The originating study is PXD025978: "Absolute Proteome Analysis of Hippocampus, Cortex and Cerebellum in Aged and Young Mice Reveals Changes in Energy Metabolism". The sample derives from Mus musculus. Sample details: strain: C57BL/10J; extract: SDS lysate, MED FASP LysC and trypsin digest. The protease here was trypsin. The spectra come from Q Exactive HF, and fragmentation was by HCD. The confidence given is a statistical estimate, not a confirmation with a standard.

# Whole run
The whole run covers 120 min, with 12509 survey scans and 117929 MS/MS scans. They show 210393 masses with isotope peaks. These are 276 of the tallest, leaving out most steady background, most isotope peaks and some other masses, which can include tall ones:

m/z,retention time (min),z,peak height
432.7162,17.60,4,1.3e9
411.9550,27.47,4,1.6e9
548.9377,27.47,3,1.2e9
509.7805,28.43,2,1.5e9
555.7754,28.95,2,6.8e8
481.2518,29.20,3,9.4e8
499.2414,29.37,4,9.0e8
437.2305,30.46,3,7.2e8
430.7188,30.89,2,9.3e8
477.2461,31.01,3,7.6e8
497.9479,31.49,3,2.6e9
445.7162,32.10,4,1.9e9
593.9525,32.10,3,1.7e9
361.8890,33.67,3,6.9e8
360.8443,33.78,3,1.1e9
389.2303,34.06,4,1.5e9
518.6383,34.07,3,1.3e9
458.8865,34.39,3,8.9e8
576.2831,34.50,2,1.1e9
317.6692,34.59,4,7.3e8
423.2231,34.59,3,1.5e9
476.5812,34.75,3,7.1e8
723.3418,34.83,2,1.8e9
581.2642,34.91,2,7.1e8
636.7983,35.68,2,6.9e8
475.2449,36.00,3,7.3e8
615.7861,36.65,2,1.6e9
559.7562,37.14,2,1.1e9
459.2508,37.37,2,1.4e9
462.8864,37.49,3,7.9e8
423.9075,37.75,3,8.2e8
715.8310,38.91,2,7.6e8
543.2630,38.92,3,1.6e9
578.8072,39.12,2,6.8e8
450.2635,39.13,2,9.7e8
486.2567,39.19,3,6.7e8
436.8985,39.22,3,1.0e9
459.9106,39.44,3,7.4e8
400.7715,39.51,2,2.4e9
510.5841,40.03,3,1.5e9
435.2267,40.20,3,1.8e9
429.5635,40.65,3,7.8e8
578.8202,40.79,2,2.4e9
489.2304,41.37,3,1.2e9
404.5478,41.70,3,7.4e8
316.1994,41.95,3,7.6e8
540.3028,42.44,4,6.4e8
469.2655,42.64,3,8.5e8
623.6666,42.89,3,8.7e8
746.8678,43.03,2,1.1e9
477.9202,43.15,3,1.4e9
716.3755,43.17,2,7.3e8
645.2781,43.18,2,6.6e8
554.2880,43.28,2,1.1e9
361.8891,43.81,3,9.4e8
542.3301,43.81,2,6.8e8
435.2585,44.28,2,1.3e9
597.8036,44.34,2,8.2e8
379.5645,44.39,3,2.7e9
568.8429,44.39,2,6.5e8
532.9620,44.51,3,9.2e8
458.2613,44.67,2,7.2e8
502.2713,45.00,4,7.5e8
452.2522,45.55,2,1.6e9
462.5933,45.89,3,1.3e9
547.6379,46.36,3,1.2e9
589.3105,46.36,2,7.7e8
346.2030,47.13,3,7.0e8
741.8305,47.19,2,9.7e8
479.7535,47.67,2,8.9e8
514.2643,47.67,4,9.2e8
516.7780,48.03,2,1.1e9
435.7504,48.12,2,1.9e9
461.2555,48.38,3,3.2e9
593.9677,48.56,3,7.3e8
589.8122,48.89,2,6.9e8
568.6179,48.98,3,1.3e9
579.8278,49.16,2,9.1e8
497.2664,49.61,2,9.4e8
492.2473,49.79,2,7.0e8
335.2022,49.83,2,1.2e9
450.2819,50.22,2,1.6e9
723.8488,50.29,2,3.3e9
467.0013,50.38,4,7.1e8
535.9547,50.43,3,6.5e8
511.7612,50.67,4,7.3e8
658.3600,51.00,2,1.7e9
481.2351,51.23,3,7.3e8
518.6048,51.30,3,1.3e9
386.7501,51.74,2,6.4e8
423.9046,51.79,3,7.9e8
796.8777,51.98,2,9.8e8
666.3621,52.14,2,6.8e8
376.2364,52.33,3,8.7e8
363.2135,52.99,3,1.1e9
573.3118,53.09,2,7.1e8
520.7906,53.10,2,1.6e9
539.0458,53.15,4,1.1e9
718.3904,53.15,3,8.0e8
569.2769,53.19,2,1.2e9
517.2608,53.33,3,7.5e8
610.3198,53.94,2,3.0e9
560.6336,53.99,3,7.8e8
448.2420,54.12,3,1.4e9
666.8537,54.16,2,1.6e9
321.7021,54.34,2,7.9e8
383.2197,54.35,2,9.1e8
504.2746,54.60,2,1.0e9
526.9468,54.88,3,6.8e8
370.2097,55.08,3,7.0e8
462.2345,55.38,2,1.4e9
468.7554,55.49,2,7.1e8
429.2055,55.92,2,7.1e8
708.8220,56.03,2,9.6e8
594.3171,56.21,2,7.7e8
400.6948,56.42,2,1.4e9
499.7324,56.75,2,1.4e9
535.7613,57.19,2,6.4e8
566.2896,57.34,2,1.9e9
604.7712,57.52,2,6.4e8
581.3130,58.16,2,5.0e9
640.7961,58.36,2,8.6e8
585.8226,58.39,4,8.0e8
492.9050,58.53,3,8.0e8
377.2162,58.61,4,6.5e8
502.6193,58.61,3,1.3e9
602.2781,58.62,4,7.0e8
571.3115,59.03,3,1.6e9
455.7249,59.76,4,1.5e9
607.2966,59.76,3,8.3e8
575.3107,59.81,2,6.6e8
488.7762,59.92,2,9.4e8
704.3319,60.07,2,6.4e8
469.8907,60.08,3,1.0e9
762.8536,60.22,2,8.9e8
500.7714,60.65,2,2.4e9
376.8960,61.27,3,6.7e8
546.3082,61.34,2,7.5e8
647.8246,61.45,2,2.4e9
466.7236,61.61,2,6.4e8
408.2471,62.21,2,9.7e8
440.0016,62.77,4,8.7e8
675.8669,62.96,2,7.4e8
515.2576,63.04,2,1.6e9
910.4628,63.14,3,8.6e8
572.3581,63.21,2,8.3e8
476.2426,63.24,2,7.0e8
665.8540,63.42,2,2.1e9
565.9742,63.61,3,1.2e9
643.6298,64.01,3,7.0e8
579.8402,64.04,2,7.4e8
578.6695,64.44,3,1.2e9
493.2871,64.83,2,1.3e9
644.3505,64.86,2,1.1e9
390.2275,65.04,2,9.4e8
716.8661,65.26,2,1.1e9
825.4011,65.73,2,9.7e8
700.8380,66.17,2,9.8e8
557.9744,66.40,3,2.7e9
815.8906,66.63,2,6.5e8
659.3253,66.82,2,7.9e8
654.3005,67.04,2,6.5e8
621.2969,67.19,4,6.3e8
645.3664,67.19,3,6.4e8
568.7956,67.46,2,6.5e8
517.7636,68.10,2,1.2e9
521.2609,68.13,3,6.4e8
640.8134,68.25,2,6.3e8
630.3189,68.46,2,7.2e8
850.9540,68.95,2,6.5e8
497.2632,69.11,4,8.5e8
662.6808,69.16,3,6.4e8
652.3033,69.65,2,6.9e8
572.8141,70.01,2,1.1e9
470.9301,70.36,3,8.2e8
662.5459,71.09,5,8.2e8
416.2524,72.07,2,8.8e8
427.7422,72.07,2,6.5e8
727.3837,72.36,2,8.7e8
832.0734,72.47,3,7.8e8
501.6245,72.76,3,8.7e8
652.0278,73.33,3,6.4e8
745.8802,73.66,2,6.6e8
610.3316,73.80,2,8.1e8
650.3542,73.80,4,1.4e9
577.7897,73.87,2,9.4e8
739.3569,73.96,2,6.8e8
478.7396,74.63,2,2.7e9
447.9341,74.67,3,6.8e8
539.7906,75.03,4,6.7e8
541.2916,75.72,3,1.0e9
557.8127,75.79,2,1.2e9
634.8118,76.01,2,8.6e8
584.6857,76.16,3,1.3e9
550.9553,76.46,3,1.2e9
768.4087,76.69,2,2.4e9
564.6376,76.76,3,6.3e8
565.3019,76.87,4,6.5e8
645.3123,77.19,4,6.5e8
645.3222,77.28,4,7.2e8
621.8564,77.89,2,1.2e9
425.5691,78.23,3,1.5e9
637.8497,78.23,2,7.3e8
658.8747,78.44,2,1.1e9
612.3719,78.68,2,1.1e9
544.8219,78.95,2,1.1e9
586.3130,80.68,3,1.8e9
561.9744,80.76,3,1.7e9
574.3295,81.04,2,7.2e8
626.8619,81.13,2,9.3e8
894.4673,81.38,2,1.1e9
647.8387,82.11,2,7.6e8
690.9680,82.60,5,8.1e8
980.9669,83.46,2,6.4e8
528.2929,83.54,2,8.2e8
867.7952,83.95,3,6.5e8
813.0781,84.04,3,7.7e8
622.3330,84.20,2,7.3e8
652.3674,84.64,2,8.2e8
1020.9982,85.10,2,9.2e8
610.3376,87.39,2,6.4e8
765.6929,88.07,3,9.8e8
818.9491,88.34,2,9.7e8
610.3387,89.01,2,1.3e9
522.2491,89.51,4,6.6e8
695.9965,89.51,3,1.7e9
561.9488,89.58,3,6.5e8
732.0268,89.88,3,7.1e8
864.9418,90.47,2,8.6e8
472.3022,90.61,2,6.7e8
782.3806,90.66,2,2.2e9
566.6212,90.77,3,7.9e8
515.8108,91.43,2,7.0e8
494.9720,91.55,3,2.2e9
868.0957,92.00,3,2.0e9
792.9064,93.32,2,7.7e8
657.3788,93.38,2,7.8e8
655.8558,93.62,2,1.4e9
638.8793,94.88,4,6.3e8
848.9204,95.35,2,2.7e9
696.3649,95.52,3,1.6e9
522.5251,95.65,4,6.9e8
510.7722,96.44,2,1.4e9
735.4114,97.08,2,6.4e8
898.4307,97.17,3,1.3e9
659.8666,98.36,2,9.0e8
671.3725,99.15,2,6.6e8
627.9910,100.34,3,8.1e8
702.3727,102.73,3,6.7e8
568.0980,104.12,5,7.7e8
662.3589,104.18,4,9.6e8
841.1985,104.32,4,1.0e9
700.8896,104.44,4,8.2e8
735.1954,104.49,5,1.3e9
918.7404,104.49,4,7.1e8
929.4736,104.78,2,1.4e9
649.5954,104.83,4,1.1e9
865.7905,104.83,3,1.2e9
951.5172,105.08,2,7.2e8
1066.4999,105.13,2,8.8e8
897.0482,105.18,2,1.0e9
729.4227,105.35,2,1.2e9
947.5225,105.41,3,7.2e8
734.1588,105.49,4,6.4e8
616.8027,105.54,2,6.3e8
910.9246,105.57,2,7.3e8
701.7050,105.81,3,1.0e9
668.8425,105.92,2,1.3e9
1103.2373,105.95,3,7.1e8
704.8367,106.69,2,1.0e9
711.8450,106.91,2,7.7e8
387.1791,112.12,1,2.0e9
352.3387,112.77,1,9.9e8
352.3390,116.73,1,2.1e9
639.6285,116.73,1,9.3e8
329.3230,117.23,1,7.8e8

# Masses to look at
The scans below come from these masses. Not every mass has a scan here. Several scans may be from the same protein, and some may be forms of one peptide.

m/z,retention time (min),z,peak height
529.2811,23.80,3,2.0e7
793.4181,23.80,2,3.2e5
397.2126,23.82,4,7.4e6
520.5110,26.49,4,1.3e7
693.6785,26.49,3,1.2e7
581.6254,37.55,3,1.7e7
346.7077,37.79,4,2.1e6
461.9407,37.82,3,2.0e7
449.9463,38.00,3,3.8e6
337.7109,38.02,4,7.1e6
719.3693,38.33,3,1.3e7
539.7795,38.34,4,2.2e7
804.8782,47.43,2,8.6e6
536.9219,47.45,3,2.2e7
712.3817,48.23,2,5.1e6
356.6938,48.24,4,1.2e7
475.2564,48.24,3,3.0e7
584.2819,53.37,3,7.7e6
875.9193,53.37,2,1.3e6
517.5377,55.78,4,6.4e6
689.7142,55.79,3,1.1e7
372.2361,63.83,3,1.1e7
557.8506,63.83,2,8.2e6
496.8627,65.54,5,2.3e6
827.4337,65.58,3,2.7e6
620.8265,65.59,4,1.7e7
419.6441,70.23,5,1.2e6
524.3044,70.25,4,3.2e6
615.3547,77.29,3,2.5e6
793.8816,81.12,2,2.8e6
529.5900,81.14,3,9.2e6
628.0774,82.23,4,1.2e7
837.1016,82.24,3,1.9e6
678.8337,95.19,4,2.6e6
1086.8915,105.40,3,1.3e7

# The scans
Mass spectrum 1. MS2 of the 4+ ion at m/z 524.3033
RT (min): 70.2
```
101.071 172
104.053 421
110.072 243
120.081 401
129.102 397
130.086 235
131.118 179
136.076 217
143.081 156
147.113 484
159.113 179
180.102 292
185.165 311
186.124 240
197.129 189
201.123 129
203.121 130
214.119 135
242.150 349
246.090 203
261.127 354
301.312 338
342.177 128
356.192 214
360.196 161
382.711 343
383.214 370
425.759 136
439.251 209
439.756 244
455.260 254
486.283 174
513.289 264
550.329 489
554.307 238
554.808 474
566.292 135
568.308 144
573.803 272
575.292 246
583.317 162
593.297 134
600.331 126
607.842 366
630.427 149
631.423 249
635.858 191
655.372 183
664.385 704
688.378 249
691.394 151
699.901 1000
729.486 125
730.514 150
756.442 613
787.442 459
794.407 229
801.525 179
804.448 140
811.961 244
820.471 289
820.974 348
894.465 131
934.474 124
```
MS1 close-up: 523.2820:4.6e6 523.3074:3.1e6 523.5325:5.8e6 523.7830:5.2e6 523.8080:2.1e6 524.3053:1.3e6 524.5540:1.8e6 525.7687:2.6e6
Leading candidate: LQNVQIALDYLRHRQVK (confident)
From: Plectin (Plec, Q9QXS1)
Ion assignments:
101.07: Imm-Q
110.07: Imm-H
129.10: y(1)-H2O
130.09: y(1)-NH3
136.08: Imm-Y
147.11: y(1)
242.15: b(2)
342.18: internal QNV
356.19: b(3)
455.26: b(4)
550.33: y(8)^2+
566.29: b(5)-NH3
583.32: b(5)
607.84: y(9)^2+
655.37: y(10)-H2O^2+
664.39: y(10)^2+
691.39: y(11)-NH3^2+
699.90: y(11)^2+
756.44: y(12)^2+
811.96: y(13)-NH3^2+
820.47: y(13)^2+
820.97: y(13)^2+ iso1

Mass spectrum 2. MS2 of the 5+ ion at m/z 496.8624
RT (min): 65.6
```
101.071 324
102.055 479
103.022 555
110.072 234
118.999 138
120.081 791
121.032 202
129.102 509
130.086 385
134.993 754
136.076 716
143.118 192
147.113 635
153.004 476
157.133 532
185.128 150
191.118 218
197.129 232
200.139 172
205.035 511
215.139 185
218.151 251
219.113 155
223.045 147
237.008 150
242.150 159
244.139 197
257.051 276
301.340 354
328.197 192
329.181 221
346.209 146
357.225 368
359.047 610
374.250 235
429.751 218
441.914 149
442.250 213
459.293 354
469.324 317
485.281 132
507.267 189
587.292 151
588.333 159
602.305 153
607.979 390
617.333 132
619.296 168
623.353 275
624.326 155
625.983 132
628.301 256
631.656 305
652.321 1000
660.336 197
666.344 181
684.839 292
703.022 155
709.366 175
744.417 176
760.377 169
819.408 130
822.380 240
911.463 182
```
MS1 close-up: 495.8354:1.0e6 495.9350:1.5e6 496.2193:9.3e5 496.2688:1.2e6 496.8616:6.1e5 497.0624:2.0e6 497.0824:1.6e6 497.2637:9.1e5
Leading candidate: RSIQEELQHLRQSSEAEIQAK (probable)
From: Plectin (Plec, Q9QXS1)
Ion assignments:
101.07: Imm-Q
102.06: Imm-E
110.07: Imm-H
129.10: y(1)-H2O
130.09: y(1)-NH3
147.11: y(1)
200.14: y(2)-H2O
218.15: y(2)
244.14: b(2)
328.20: y(3)-H2O
329.18: y(3)-NH3
346.21: y(3)
357.23: b(3)
459.29: y(4)
485.28: b(4)
588.33: y(5)
607.98: b(15)^3+
631.66: b(16)^3+
911.46: b(15)^2+

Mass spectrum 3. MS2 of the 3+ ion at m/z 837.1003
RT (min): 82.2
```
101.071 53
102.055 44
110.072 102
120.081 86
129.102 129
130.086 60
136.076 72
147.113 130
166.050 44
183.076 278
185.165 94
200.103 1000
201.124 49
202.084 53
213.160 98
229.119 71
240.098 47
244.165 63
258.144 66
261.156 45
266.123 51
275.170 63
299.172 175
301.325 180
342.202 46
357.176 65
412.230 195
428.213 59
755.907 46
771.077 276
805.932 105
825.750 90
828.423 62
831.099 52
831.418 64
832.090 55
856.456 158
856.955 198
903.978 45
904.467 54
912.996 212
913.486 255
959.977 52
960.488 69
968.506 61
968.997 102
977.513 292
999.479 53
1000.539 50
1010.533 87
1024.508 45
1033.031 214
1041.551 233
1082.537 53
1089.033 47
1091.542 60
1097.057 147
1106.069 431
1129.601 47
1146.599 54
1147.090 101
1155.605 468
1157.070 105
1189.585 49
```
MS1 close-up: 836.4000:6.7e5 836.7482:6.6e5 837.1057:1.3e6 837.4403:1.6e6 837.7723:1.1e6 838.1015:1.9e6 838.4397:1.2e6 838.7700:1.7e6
Leading candidate: AQVEQELTTLRLQLEETDHQK (confident)
From: Plectin (Plec, Q9QXS1)
Ion assignments:
101.07: Imm-Q
102.06: Imm-E
110.07: Imm-H
129.10: y(1)-H2O
130.09: y(1)-NH3
147.11: y(1)
183.08: b(2)-NH3
200.10: b(2)
201.12: internal VE-CO
229.12: internal VE
258.14: y(2)-NH3
266.12: internal HQ
275.17: y(2)
299.17: b(3)
357.18: internal QVE
412.23: y(3)
428.21: b(4)
755.91: b(13)^2+
805.93: y(13)^2+
831.10: precursor-H2O^3+
831.42: precursor-NH3^3+
856.46: y(14)^2+
856.96: y(14)^2+ iso1
903.98: y(15)-H2O^2+
904.47: y(15)-NH3^2+
913.00: y(15)^2+
968.51: y(16)-H2O^2+
969.00: y(16)-NH3^2+
977.51: y(16)^2+
999.48: y(8)
1033.03: y(17)-NH3^2+
1041.55: y(17)^2+
1097.06: y(18)-H2O^2+
1106.07: y(18)^2+
1146.60: y(19)-H2O^2+
1147.09: y(19)-NH3^2+
1155.61: y(19)^2+

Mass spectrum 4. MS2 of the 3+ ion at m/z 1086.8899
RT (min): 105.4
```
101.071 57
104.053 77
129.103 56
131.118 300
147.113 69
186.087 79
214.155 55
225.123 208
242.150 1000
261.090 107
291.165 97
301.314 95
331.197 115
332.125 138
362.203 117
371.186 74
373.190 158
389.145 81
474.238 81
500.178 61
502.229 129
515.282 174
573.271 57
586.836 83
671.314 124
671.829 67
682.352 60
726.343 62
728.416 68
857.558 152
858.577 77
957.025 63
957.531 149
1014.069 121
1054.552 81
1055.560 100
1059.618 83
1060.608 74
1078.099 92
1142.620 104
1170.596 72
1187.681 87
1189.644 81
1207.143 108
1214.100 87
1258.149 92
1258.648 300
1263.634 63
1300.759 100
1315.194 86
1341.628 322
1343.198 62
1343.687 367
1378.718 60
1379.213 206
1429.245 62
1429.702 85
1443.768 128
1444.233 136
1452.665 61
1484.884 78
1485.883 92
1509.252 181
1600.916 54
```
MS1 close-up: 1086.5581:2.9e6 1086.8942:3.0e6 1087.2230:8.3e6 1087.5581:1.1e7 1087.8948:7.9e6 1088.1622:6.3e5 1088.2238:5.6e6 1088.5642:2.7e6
Leading candidate: LQMEAGLCEEQLN(+0.98)QADALLQSDIRLLASGK (likely) or LQMEAGLCEEQLNQ(+0.98)ADALLQSDIRLLASGK (unlikely)
The site of the modification is ambiguous.
From: Plectin (Plec, Q9QXS1)
Ion assignments, taking the likeliest candidate:
101.07: Imm-Q
104.05: Imm-M
129.10: y(1)-H2O
147.11: y(1)
214.16: a(2)
225.12: b(2)-NH3
242.15: b(2)
261.09: internal ME
291.17: y(3)
362.20: y(4)
373.19: b(3)
474.24: a(4)
502.23: b(4)
573.27: b(5)
726.34: b(7)-NH3
857.56: y(8)
957.53: y(18)^2+
1014.07: y(19)^2+
1059.62: y(10)
1078.10: y(20)^2+
1142.62: y(21)^2+
1187.68: y(11)
1207.14: y(22)^2+
1258.65: y(23)^2+
1300.76: y(12)
1315.19: y(24)^2+
1343.69: y(25)^2+
1379.21: y(26)^2+
1484.88: y(14)
1485.88: y(14) iso1
1509.25: y(28)^2+

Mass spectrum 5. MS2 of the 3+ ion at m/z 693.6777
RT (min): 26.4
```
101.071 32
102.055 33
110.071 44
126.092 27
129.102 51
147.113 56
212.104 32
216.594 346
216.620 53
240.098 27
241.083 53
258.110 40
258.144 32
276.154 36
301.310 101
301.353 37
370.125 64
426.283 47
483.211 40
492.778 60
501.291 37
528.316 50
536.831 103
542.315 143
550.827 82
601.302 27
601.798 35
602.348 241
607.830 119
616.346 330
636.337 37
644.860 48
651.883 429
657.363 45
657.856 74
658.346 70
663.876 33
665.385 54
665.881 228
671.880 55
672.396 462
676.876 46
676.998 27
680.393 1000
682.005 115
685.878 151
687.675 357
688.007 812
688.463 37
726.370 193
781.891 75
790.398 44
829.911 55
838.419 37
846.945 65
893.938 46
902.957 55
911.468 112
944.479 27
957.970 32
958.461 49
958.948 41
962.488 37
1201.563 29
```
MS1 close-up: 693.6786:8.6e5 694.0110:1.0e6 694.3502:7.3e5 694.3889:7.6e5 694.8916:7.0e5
Leading candidate: QEELQHLEQQRQQQEK (confident)
From: Plectin (Plec, Q9QXS1)
Ion assignments:
101.07: a(1)
102.06: Imm-E
110.07: Imm-H
129.10: y(1)-H2O
147.11: y(1)
240.10: b(2)-H2O
241.08: b(2)-NH3
258.11: b(2)
258.14: y(2)-H2O
276.15: y(2)
370.13: b(3)-NH3
483.21: b(4)-NH3
601.30: y(9)^2+
687.68: precursor-H2O^3+
688.01: precursor-NH3^3+
726.37: y(11)^2+
781.89: y(12)-NH3^2+
790.40: y(12)^2+
829.91: b(13)-NH3^2+
838.42: b(13)^2+
846.95: y(13)^2+
893.94: b(14)-NH3^2+
902.96: y(14)-NH3^2+
911.47: y(14)^2+
944.48: y(7)
957.97: b(15)-H2O^2+
958.46: b(15)-NH3^2+

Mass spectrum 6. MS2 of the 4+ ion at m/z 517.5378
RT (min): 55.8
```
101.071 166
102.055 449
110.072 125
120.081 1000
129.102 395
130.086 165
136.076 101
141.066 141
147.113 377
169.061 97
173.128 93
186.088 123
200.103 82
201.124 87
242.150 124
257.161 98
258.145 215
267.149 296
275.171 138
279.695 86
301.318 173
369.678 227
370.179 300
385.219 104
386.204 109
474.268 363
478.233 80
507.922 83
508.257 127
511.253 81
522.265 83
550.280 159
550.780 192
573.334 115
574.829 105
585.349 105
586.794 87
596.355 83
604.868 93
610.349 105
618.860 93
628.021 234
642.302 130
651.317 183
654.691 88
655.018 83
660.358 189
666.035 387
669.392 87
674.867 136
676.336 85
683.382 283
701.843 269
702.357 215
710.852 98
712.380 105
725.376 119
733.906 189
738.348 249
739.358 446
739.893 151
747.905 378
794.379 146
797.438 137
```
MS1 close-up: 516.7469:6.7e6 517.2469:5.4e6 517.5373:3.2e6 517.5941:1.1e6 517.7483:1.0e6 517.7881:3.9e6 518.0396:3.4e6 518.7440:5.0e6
Leading candidate: ANEALRLRLQAEEVAQQK (probable)
From: Plectin (Plec, Q9QXS1)
Ion assignments:
101.07: Imm-Q
102.06: Imm-E
129.10: y(1)-H2O
130.09: y(1)-NH3
147.11: y(1)
169.06: b(2)-NH3
186.09: b(2)
257.16: y(2)-H2O
258.15: y(2)-NH3
275.17: y(2)
385.22: y(3)-H2O
386.20: y(3)-NH3
474.27: y(4)
573.33: y(5)
574.83: b(10)-NH3^2+
610.35: b(11)-NH3^2+
618.86: b(11)^2+
628.02: y(16)^3+
666.04: y(17)^3+
674.87: b(12)-NH3^2+
683.38: b(12)^2+
747.91: b(13)^2+
797.44: b(14)^2+

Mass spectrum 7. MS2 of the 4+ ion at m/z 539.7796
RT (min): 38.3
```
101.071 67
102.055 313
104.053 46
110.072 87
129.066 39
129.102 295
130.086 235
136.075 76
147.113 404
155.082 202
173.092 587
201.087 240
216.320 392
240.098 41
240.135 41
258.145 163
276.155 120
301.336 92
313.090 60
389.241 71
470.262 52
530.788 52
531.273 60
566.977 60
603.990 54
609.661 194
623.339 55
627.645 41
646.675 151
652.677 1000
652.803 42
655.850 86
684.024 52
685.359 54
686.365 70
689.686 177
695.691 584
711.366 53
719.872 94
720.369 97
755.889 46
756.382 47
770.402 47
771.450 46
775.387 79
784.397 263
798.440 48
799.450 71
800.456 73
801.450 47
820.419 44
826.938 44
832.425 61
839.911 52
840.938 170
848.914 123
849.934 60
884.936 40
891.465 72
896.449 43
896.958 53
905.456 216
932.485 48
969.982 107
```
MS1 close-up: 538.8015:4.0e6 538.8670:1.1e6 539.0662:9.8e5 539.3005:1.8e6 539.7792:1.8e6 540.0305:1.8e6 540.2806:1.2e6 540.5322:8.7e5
Leading candidate: AEEQAVRQRELAEQELEK (confident)
From: Plectin (Plec, Q9QXS1)
Ion assignments:
101.07: Imm-Q
102.06: Imm-E
129.10: y(1)-H2O
130.09: y(1)-NH3
147.11: y(1)
173.09: a(2)
201.09: b(2)
258.15: y(2)-H2O
276.16: y(2)
389.24: y(3)
566.98: y(14)^3+
609.66: y(15)^3+
627.65: b(16)^3+
652.68: y(16)^3+
655.85: b(11)^2+
695.69: y(17)^3+
755.89: b(13)^2+
775.39: y(6)
784.40: b(7)

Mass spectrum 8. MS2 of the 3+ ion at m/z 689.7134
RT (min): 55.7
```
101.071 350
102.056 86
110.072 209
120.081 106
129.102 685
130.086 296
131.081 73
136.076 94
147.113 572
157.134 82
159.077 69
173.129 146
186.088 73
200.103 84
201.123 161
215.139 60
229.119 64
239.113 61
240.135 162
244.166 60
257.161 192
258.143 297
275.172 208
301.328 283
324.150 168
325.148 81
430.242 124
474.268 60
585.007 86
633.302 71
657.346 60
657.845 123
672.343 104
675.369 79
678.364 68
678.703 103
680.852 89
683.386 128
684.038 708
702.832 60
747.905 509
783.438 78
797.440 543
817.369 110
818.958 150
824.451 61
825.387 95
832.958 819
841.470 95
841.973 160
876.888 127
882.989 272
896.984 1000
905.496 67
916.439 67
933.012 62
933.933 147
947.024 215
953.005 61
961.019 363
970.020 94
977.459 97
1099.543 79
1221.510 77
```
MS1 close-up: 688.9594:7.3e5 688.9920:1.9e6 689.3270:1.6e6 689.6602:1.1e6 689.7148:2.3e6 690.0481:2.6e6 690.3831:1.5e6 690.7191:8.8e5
The same neutral mass as scan 6, at another charge and at about the same time. Shared peaks include scan 6's b(2), b(12)^2+, b(13)^2+, b(14)^2+, y(1), y(2) and y(4).
Leading candidate: ANEALRLRLQAEEVAQQK (probable)
From: Plectin (Plec, Q9QXS1)
Ion assignments:
101.07: Imm-Q
102.06: Imm-E
129.10: y(1)-H2O
130.09: y(1)-NH3
147.11: y(1)
186.09: b(2)
200.10: internal QA
201.12: internal EV-CO
229.12: internal EV
257.16: y(2)-H2O
258.14: y(2)-NH3
275.17: y(2)
474.27: y(4)
585.01: y(15)^3+
683.39: b(12)^2+
684.04: precursor-NH3^3+
747.91: b(13)^2+
797.44: b(14)^2+
824.45: b(15)-NH3^2+
832.96: b(15)^2+
896.98: b(16)^2+
933.01: y(16)-NH3^2+
961.02: b(17)^2+

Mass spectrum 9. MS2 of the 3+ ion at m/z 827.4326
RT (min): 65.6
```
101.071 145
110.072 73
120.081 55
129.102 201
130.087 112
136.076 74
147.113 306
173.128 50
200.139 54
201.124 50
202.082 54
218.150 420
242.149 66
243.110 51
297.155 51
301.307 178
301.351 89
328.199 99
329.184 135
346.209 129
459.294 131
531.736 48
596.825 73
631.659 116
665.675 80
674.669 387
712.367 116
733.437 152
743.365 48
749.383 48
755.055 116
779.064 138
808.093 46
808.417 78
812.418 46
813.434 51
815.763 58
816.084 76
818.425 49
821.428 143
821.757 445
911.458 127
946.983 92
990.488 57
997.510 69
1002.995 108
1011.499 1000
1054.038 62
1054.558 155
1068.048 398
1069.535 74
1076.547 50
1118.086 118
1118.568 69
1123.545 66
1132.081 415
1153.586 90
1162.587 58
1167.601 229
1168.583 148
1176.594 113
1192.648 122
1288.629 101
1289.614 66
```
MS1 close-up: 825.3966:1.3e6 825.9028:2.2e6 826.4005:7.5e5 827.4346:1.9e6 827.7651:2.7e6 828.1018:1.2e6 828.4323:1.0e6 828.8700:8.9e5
Same neutral mass as scan 2, in a different charge state and at about the same time. The peaks in common include scan 2's b(15)^2+, y(1), y(2), y(3) and y(4).
Leading candidate: RSIQEELQHLRQSSEAEIQAK (probable)
From: Plectin (Plec, Q9QXS1)
Ion assignments:
101.07: Imm-Q
110.07: Imm-H
129.10: y(1)-H2O
130.09: y(1)-NH3
147.11: y(1)
200.14: y(2)-H2O
201.12: y(2)-NH3
218.15: y(2)
242.15: internal IQ
328.20: y(3)-H2O
329.18: y(3)-NH3
346.21: y(3)
459.29: y(4)
743.37: b(6)
821.43: precursor-H2O^3+
821.76: precursor-NH3^3+
911.46: b(15)^2+
946.98: b(16)^2+
1003.00: b(17)-NH3^2+
1011.50: b(17)^2+
1054.04: y(18)-NH3^2+
1068.05: b(18)^2+
1123.55: b(19)-NH3^2+
1132.08: b(19)^2+
1153.59: y(20)-H2O^2+
1162.59: y(20)^2+
1167.60: b(20)^2+

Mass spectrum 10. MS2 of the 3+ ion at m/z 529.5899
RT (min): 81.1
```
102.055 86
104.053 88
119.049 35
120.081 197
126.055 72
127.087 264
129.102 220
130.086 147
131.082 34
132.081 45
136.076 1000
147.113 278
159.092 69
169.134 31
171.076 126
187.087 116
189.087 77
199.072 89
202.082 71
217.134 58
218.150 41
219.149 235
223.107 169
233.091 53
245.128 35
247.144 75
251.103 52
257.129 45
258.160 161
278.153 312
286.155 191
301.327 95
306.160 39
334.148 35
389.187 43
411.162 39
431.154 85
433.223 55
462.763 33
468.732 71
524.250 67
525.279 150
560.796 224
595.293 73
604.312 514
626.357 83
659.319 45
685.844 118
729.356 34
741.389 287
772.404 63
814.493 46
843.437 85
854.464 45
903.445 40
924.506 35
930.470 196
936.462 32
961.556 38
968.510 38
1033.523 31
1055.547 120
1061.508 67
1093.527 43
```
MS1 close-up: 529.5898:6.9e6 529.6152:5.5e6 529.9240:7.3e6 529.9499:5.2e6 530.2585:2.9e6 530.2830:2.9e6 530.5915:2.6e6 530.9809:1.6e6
Leading candidate: ESYSALMRELEMK (confident)
From: Plectin (Plec, Q9QXS1)
Ion assignments:
102.06: a(1)
104.05: Imm-M
129.10: y(1)-H2O
130.09: y(1)-NH3
136.08: Imm-Y
147.11: y(1)
189.09: a(2)
199.07: b(2)-H2O
223.11: internal SY-CO
233.09: internal SY-H2O
251.10: internal SY
278.15: y(2)
389.19: y(3)-H2O
468.73: y(7)^2+
525.28: y(8)^2+
560.80: y(9)^2+
604.31: y(10)^2+
685.84: y(11)^2+
729.36: y(12)^2+
936.46: y(7)
Likely interfering peptide: VWFVSNIDGTHIAK, 3+, precursor 529.62. Ions: y(2) 218.15, b(2) 286.16, b(3) 433.22, y(6) 626.36, y(7) 741.39, y(9) 968.51, y(10) 1055.55

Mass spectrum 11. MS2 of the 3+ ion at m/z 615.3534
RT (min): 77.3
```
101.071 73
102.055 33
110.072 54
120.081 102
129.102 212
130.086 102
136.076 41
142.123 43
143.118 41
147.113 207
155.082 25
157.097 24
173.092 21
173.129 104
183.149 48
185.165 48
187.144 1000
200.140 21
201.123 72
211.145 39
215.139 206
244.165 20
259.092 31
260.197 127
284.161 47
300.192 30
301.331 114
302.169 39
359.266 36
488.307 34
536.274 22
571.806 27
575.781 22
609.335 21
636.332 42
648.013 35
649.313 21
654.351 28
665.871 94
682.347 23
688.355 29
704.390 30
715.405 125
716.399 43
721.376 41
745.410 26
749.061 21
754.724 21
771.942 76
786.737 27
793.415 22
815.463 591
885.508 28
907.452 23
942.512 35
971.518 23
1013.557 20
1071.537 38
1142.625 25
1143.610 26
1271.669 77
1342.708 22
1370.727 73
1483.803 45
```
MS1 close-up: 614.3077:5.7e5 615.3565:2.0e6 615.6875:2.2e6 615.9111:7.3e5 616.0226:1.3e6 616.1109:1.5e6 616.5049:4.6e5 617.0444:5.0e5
Leading candidate: TISLVIRSTQGAEEVLK (confident)
From: Plectin (Plec, Q9QXS1)
Ion assignments:
101.07: Imm-Q
102.06: Imm-E
129.10: y(1)-H2O
130.09: y(1)-NH3
147.11: y(1)
173.13: internal IS-CO
187.14: a(2)
201.12: internal IS
215.14: b(2)
259.09: internal EE
260.20: y(2)
284.16: b(3)-H2O
300.19: internal SLV
302.17: b(3)
359.27: y(3)
488.31: y(4)
665.87: y(12)^2+
715.41: y(13)^2+
745.41: y(7)
771.94: y(14)^2+
815.46: y(15)^2+

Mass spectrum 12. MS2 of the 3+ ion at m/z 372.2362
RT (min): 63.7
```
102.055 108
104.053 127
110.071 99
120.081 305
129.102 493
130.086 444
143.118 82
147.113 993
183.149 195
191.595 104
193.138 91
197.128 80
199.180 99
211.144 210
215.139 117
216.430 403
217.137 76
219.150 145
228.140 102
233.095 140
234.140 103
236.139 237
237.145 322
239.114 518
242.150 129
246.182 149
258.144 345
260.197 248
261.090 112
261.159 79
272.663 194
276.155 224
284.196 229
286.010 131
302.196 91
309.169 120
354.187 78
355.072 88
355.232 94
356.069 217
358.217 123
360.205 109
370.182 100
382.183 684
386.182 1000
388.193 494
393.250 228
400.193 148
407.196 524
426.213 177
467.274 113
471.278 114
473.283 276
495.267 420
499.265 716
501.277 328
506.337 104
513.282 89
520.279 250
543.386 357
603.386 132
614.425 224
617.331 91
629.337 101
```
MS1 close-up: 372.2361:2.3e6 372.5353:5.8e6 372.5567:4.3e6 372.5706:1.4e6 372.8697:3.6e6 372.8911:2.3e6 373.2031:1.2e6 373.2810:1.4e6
Leading candidate: GRSSIAGLLLK (confident)
From: Plectin (Plec, Q9QXS1)
Ion assignments:
129.10: y(1)-H2O
130.09: y(1)-NH3
147.11: y(1)
242.15: internal IAG
260.20: y(2)
284.20: internal GLL
355.23: internal IAGL
370.18: b(4)-H2O
388.19: b(4)
473.28: a(5)
501.28: b(5)
543.39: y(5)
614.43: y(6)
629.34: b(7)

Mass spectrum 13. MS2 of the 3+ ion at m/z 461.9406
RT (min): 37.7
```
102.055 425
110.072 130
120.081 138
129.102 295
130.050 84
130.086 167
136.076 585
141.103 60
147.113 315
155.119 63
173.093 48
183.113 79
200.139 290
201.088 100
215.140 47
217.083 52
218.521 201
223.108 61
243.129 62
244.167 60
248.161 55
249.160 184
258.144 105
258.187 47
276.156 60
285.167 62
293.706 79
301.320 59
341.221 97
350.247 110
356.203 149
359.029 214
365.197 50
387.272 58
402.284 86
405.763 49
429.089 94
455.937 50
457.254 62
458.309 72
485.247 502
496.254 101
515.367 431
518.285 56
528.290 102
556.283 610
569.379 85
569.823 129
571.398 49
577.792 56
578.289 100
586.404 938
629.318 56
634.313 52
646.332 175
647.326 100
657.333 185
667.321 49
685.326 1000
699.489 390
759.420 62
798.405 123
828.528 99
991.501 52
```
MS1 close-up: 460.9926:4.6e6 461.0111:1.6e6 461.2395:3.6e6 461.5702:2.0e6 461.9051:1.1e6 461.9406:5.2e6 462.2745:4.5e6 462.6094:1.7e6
Leading candidate: RQAEAELALRVK (confident)
From: Plectin (Plec, Q9QXS1)
Ion assignments:
102.06: Imm-E
129.10: y(1)-H2O
130.09: y(1)-NH3
147.11: y(1)
173.09: internal AE-CO
201.09: internal AE
243.13: b(4)^2+
258.19: y(4)^2+
285.17: b(2)
293.71: y(5)^2+
350.25: y(6)^2+
356.20: b(3)
402.28: y(3)
405.76: y(7)-H2O^2+
455.94: precursor-H2O^3+
457.25: a(4)
485.25: b(4)
515.37: y(4)
528.29: a(5)
556.28: b(5)
569.38: y(5)-NH3
569.82: b(10)^2+
586.40: y(5)
657.33: a(6)
667.32: b(6)-H2O
685.33: b(6)
699.49: y(6)
798.41: b(7)
828.53: y(7)

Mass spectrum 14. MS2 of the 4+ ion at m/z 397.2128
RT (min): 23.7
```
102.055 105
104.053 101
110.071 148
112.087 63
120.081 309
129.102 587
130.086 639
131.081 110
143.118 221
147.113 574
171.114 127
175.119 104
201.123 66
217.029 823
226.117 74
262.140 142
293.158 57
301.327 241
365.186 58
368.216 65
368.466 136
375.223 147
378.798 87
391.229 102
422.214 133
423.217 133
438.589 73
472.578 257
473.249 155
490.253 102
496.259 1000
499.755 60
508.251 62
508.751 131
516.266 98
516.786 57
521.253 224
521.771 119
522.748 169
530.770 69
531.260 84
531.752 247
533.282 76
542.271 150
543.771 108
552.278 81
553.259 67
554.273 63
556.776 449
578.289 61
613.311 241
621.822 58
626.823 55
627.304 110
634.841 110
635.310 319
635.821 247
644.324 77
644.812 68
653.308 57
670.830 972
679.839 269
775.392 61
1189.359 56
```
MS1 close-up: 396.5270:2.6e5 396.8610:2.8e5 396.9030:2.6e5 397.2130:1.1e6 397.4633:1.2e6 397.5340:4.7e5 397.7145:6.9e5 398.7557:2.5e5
Leading candidate: VAQRAGEVERDLDK (confident)
From: Plectin (Plec, Q9QXS1)
Ion assignments:
102.06: Imm-E
112.09: Imm-R-NH3
129.10: y(1)-H2O
130.09: y(1)-NH3
143.12: a(2)
147.11: y(1)
171.11: b(2)
262.14: y(2)
375.22: y(3)
472.58: y(12)^3+
490.25: y(4)
496.26: y(13)^3+
521.77: y(9)-H2O^2+
530.77: y(9)^2+
635.82: y(11)-NH3^2+
644.32: y(11)^2+
775.39: y(6)

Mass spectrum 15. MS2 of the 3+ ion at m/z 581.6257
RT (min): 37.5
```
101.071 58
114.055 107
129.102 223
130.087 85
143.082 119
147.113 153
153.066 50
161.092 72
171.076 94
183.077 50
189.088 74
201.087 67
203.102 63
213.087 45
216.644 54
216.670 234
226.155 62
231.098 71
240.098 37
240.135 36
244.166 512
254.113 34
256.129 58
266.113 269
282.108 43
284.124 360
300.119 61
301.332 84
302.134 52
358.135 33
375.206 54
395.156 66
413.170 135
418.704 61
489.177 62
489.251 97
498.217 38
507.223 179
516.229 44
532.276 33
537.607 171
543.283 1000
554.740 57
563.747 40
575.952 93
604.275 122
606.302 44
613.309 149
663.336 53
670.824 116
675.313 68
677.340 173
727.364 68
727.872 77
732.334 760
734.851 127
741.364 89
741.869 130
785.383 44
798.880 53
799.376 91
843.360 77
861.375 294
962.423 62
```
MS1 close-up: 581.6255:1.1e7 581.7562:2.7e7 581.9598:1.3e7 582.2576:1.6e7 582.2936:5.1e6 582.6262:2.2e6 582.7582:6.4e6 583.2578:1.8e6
Leading candidate: DPARECAQRIAEQQK (probable)
From: Plectin (Plec, Q9QXS1)
Ion assignments:
101.07: Imm-Q
129.10: y(1)-H2O
130.09: y(1)-NH3
147.11: y(1)
213.09: b(2)
256.13: a(3)
266.11: b(3)-H2O
284.12: b(3)
532.28: y(4)
543.28: y(14)^3+
575.95: precursor-NH3^3+
606.30: b(11)^2+
670.82: b(12)^2+
734.85: b(13)^2+
798.88: b(14)^2+
799.38: b(14)^2+ iso1

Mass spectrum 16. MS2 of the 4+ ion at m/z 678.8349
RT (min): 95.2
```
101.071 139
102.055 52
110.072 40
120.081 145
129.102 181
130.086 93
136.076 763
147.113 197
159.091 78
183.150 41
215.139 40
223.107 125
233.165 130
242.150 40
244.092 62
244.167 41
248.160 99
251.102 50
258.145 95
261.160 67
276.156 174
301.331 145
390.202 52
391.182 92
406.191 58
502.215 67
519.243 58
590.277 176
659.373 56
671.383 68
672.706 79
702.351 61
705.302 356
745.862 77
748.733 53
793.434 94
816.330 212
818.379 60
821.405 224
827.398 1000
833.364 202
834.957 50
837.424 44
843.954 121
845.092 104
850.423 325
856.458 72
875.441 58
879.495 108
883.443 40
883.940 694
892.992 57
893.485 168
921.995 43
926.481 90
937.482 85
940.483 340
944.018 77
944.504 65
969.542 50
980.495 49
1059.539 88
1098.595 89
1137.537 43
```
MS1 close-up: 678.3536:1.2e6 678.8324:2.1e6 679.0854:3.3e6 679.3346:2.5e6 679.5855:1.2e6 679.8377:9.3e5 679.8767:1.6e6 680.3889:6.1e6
Leading candidate: YSCDRTITVTRLEDLLQDAQDEK (confident)
From: Plectin (Plec, Q9QXS1)
Ion assignments:
101.07: Imm-Q
102.06: Imm-E
129.10: y(1)-H2O
130.09: y(1)-NH3
136.08: Imm-Y
147.11: y(1)
215.14: internal TI
223.11: a(2)
242.15: internal LQ
244.09: internal QD
251.10: b(2)
258.15: y(2)-H2O
276.16: y(2)
391.18: y(3)
502.22: y(4)-NH3
519.24: y(4)
590.28: y(5)
705.30: y(6)
748.73: y(19)^3+
816.33: y(7)-NH3
821.41: y(21)^3+
827.40: b(14)^2+
833.36: y(7)
837.42: y(14)^2+
850.42: y(22)^3+
883.94: b(15)^2+
937.48: y(16)^2+
940.48: b(16)^2+
1059.54: y(9)

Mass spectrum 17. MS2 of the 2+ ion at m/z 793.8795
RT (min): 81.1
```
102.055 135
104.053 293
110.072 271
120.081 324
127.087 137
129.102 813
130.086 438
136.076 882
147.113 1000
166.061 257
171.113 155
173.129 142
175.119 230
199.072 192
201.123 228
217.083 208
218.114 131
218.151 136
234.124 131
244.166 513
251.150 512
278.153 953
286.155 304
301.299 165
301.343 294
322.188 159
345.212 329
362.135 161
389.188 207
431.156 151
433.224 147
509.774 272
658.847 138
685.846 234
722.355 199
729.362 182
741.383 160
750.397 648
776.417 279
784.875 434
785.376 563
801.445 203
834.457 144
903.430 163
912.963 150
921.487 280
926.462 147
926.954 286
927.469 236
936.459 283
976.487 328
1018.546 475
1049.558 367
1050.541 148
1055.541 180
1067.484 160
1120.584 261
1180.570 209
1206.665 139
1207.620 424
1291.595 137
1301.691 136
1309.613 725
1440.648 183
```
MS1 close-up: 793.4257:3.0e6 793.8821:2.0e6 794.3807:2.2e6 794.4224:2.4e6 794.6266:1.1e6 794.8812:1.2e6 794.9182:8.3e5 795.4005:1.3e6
Same neutral mass as scan 10, in a different charge state and at about the same time. Shared peaks include scan 10's y(1), y(2), y(7), y(11)^2+ and y(12)^2+.
Leading candidate: ESYSALMRELEMK (confident)
From: Plectin (Plec, Q9QXS1)
Ion assignments:
102.06: a(1)
104.05: Imm-M
129.10: y(1)-H2O
130.09: y(1)-NH3
136.08: Imm-Y
147.11: y(1)
199.07: b(2)-H2O
217.08: b(2)
278.15: y(2)
362.14: b(3)-H2O
389.19: y(3)-H2O
685.85: y(11)^2+
729.36: y(12)^2+
784.88: precursor-H2O^2+
785.38: precursor-NH3^2+
936.46: y(7)
1049.56: y(8)
1067.48: b(9)
1120.58: y(9)
1180.57: b(10)
1207.62: y(10)
1291.60: b(11)-H2O
1309.61: b(11)
1440.65: b(12)

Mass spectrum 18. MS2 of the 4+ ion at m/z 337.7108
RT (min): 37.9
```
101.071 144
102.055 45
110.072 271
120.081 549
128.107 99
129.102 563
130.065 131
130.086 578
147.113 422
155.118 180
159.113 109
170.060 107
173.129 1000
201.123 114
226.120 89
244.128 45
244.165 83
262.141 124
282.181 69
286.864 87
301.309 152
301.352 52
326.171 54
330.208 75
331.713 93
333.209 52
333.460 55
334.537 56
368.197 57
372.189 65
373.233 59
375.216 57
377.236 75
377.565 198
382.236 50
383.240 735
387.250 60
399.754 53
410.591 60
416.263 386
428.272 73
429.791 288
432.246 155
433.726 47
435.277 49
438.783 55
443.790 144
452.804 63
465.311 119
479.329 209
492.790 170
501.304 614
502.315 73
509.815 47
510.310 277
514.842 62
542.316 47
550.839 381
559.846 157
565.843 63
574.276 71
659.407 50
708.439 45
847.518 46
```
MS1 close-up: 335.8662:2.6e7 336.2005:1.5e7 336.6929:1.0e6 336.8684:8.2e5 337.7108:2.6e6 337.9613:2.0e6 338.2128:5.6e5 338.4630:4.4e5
Leading candidate: TVHRLRLPLDK (confident)
From: Plectin (Plec, Q9QXS1)
Ion assignments:
110.07: Imm-H
129.10: y(1)-H2O
130.09: y(1)-NH3
147.11: y(1)
173.13: a(2)
201.12: b(2)
244.13: y(2)-H2O
262.14: y(2)
326.17: internal PLD
333.21: precursor-H2O^4+
333.46: precursor-NH3^4+
373.23: b(6)-H2O^2+
382.24: b(6)^2+
383.24: y(9)^3+
416.26: y(10)^3+
438.78: b(7)^2+
565.84: y(9)-NH3^2+

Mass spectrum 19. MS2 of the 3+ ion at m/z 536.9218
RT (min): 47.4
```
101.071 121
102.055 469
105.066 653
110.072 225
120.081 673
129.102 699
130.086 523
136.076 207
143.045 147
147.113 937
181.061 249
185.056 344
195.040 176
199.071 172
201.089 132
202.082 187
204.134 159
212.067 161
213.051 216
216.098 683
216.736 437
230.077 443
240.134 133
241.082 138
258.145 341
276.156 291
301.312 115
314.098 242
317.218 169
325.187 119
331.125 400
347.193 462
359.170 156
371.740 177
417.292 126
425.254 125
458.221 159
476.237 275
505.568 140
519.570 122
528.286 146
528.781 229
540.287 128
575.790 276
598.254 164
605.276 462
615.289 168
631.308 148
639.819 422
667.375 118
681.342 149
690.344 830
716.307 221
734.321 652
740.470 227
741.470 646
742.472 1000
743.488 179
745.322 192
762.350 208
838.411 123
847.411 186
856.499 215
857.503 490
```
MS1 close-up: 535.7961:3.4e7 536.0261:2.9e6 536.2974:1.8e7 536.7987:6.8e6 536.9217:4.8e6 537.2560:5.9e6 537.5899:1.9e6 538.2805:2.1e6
Leading candidate: DNTQRFLEEEAEK (confident)
From: Plectin (Plec, Q9QXS1)
Ion assignments:
101.07: Imm-Q
102.06: Imm-E
120.08: Imm-F
129.10: y(1)-H2O
130.09: y(1)-NH3
147.11: y(1)
201.09: internal EA
202.08: a(2)
212.07: b(2)-H2O
213.05: b(2)-NH3
216.10: internal NT
230.08: b(2)
258.15: y(2)-H2O
276.16: y(2)
314.10: b(3)-NH3
331.13: b(3)
347.19: y(3)
458.22: y(4)-H2O
476.24: y(4)
575.79: y(9)^2+
598.25: b(5)-NH3
605.28: y(5)
615.29: b(5)
631.31: y(10)-NH3^2+
639.82: y(10)^2+
681.34: y(11)-H2O^2+
690.34: y(11)^2+
716.31: y(6)-H2O
734.32: y(6)
745.32: b(6)-NH3
762.35: b(6)
847.41: y(7)

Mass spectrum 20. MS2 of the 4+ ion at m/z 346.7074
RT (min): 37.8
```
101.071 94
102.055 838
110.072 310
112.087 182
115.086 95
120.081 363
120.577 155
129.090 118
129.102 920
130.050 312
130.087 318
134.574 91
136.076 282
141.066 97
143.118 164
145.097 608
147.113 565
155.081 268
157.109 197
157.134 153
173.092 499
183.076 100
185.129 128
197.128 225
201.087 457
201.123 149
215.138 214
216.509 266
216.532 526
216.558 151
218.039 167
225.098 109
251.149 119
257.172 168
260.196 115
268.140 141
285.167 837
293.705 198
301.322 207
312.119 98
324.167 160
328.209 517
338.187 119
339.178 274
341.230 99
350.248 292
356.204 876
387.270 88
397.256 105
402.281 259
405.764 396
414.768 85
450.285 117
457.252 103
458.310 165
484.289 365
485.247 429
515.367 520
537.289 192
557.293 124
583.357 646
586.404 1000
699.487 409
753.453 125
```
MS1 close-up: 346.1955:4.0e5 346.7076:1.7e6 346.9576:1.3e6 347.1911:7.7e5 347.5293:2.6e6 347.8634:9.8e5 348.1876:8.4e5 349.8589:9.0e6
The same neutral mass as scan 13, in a different charge state and at about the same time. The peaks in common include that scan's b(4), y(1), y(3), y(4), y(5), y(5)^2+, y(6) and y(6)^2+.
Leading candidate: RQAEAELALRVK (confident)
From: Plectin (Plec, Q9QXS1)
Ion assignments:
101.07: Imm-Q
102.06: Imm-E
112.09: Imm-R-NH3
129.10: y(1)-H2O
130.09: y(1)-NH3
134.57: b(2)-NH3^2+
147.11: y(1)
157.13: internal LA-CO
183.08: internal AE-H2O
185.13: internal LA
201.09: internal AE
257.17: a(2)
268.14: b(2)-NH3
285.17: b(2)
293.71: y(5)^2+
328.21: a(3)
339.18: b(3)-NH3
341.23: internal ALR
350.25: y(6)^2+
356.20: b(3)
402.28: y(3)
405.76: y(7)-H2O^2+
414.77: y(7)^2+
450.29: y(8)^2+
457.25: a(4)
485.25: b(4)
515.37: y(4)
586.40: y(5)
699.49: y(6)
Likely interfering peptide: TADGIVSHLK, 3+, precursor 347.53. Ions: b(2) 173.09, y(2) 260.20, y(3) 397.26, y(4) 484.29, b(6) 557.29, y(5) 583.36

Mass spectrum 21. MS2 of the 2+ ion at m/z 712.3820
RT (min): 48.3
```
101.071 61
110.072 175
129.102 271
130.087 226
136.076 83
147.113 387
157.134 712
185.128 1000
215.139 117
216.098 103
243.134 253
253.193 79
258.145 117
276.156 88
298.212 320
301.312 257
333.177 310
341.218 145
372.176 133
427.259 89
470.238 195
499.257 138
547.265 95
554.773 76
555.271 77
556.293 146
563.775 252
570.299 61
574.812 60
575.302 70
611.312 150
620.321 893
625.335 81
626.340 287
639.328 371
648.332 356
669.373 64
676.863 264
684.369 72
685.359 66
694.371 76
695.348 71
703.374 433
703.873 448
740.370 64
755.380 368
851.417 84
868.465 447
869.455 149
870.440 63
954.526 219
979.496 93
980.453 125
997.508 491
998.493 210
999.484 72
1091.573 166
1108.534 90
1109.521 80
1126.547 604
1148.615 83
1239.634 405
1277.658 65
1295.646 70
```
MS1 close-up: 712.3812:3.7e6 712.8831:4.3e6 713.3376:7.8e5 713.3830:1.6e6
Leading candidate: ALLEEIERHGEK (confident)
From: Plectin (Plec, Q9QXS1)
Ion assignments:
110.07: Imm-H
129.10: y(1)-H2O
130.09: y(1)-NH3
147.11: y(1)
157.13: a(2)
185.13: b(2)
215.14: internal LE-CO
243.13: internal LE
258.15: y(2)-H2O
276.16: y(2)
298.21: b(3)
333.18: y(3)
372.18: internal LEE
427.26: b(4)
470.24: y(4)
499.26: y(8)^2+
554.77: y(9)-H2O^2+
555.27: y(9)-NH3^2+
556.29: b(5)
563.78: y(9)^2+
574.81: b(10)^2+
611.31: y(10)-H2O^2+
620.32: y(10)^2+
626.34: y(5)
639.33: b(11)^2+
676.86: y(11)^2+
703.37: precursor-H2O^2+
703.87: precursor-NH3^2+
755.38: y(6)
868.47: y(7)
954.53: b(8)
979.50: y(8)-H2O
997.51: y(8)
1108.53: y(9)-H2O
1109.52: y(9)-NH3
1126.55: y(9)
1148.62: b(10)
1239.63: y(10)
1277.66: b(11)

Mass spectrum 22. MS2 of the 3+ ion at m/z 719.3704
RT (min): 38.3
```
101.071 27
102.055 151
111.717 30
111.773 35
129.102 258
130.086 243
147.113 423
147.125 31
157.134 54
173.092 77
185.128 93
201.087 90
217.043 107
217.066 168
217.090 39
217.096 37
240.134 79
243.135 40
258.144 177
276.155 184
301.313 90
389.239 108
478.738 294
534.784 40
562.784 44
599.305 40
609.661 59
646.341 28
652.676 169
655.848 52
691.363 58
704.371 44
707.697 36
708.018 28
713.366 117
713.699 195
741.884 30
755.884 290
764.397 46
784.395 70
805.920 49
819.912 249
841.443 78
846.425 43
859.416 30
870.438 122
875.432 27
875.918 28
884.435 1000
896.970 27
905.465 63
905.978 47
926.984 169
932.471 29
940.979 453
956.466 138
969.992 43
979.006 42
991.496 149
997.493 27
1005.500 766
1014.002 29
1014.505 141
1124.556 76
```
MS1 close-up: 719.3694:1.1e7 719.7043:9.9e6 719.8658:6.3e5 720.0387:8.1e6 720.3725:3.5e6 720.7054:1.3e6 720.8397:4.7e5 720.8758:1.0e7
The same neutral mass as scan 7, at another charge and at about the same time. Recurring here: scan 7's b(7), b(11)^2+, b(13)^2+, y(1), y(2), y(3), y(15)^3+ and y(16)^3+.
Leading candidate: AEEQAVRQRELAEQELEK (confident)
From: Plectin (Plec, Q9QXS1)
Ion assignments:
101.07: Imm-Q
102.06: Imm-E
129.10: y(1)-H2O
130.09: y(1)-NH3
147.11: y(1)
157.13: internal LA-CO
173.09: a(2)
185.13: internal LA
201.09: b(2)
243.14: internal EL
258.14: y(2)-H2O
276.16: y(2)
389.24: y(3)
534.78: b(9)^2+
599.31: b(10)^2+
609.66: y(15)^3+
646.34: y(5)
652.68: y(16)^3+
655.85: b(11)^2+
691.36: b(12)^2+
713.37: precursor-H2O^3+
713.70: precursor-NH3^3+
755.88: b(13)^2+
784.40: b(7)
805.92: y(13)-NH3^2+
819.91: b(14)^2+
841.44: y(14)-NH3^2+
846.43: y(7)
875.43: b(15)-H2O^2+
875.92: b(15)-NH3^2+
884.44: b(15)^2+
932.47: b(16)-NH3^2+
940.98: b(16)^2+
969.99: y(16)-NH3^2+
1005.50: b(17)^2+

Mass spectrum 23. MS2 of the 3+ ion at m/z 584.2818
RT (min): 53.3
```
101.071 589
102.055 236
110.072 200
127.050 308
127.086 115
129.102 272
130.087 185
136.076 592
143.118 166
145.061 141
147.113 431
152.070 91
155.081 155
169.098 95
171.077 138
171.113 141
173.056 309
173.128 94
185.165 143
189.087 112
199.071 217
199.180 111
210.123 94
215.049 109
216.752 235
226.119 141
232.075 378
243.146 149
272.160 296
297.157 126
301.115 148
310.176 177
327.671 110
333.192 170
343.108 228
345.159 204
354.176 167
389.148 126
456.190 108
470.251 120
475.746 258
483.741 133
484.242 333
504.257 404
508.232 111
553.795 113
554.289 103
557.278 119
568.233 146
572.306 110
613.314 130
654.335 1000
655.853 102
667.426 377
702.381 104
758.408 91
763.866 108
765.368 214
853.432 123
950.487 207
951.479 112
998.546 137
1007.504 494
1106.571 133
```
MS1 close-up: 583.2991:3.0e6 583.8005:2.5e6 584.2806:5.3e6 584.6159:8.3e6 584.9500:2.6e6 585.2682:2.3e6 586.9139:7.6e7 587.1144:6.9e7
Leading candidate: GDQCQLVGPAQPSHWK (confident)
From: Plectin (Plec, Q9QXS1)
Ion assignments:
101.07: Imm-Q
110.07: Imm-H
129.10: y(1)-H2O
130.09: y(1)-NH3
145.06: a(2)
147.11: y(1)
173.06: b(2)
226.12: internal GPA
297.16: internal PAQ
301.12: b(3)
327.67: y(5)^2+
333.19: y(2)
345.16: internal CQL
354.18: internal GPAQ
470.25: y(3)
475.75: y(8)^2+
504.26: y(9)^2+
508.23: internal PSHW
553.80: y(10)^2+
557.28: y(4)
654.34: y(5)
765.37: y(6)-NH3
853.43: y(7)
950.49: y(8)
1007.50: y(9)
1106.57: y(10)

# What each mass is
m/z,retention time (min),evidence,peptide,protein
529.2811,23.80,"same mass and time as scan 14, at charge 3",VAQRAGEVERDLDK,Plec
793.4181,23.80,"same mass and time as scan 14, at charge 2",VAQRAGEVERDLDK,Plec
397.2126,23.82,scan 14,VAQRAGEVERDLDK,Plec
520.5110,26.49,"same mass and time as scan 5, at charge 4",QEELQHLEQQRQQQEK,Plec
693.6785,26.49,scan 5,QEELQHLEQQRQQQEK,Plec
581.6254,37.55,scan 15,DPARECAQRIAEQQK,Plec
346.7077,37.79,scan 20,RQAEAELALRVK,Plec
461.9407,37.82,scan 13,RQAEAELALRVK,Plec
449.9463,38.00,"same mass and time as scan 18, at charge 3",TVHRLRLPLDK,Plec
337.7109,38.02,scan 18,TVHRLRLPLDK,Plec
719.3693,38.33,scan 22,AEEQAVRQRELAEQELEK,Plec
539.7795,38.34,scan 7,AEEQAVRQRELAEQELEK,Plec
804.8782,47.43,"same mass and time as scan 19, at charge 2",DNTQRFLEEEAEK,Plec
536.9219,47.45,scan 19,DNTQRFLEEEAEK,Plec
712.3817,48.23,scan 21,ALLEEIERHGEK,Plec
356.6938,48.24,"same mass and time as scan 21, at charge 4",ALLEEIERHGEK,Plec
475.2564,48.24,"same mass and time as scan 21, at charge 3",ALLEEIERHGEK,Plec
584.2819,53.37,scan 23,GDQCQLVGPAQPSHWK,Plec
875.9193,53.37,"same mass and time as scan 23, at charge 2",GDQCQLVGPAQPSHWK,Plec
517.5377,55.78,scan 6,ANEALRLRLQAEEVAQQK,Plec
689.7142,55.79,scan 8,ANEALRLRLQAEEVAQQK,Plec
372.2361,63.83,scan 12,GRSSIAGLLLK,Plec
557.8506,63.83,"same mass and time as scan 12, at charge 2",GRSSIAGLLLK,Plec
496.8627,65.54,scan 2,RSIQEELQHLRQSSEAEIQAK,Plec
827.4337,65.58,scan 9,RSIQEELQHLRQSSEAEIQAK,Plec
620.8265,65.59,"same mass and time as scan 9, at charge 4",RSIQEELQHLRQSSEAEIQAK,Plec
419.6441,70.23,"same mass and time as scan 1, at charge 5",LQNVQIALDYLRHRQVK,Plec
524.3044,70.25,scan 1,LQNVQIALDYLRHRQVK,Plec
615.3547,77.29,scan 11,TISLVIRSTQGAEEVLK,Plec
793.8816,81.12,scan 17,ESYSALMRELEMK,Plec
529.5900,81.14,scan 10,ESYSALMRELEMK,Plec
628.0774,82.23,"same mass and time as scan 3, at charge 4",AQVEQELTTLRLQLEETDHQK,Plec
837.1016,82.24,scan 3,AQVEQELTTLRLQLEETDHQK,Plec
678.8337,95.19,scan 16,YSCDRTITVTRLEDLLQDAQDEK,Plec
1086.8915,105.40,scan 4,LQMEAGLCEEQLN(+0.98)QADALLQSDIRLLASGK (site uncertain),Plec

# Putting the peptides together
- Scans 1, 2, 3, 4, 5, 6, 7, 8, 9, 10, 11, 12, 13, 14, 15, 16, 17, 18, 19, 20, 21, 22 and 23: 18 peptides of Plectin (Plec, Q9QXS1). These scans cover residues 248-264, 549-592, 801-813, 894-916, 970-985, 1148-1173, 1235-1251, 1398-1409, 1561-1581, 1656-1667, 1783-1800, 1824-1841, 2327-2347, 2405-2417, 2715-2730 and 2838-2848 of its 4691 residues.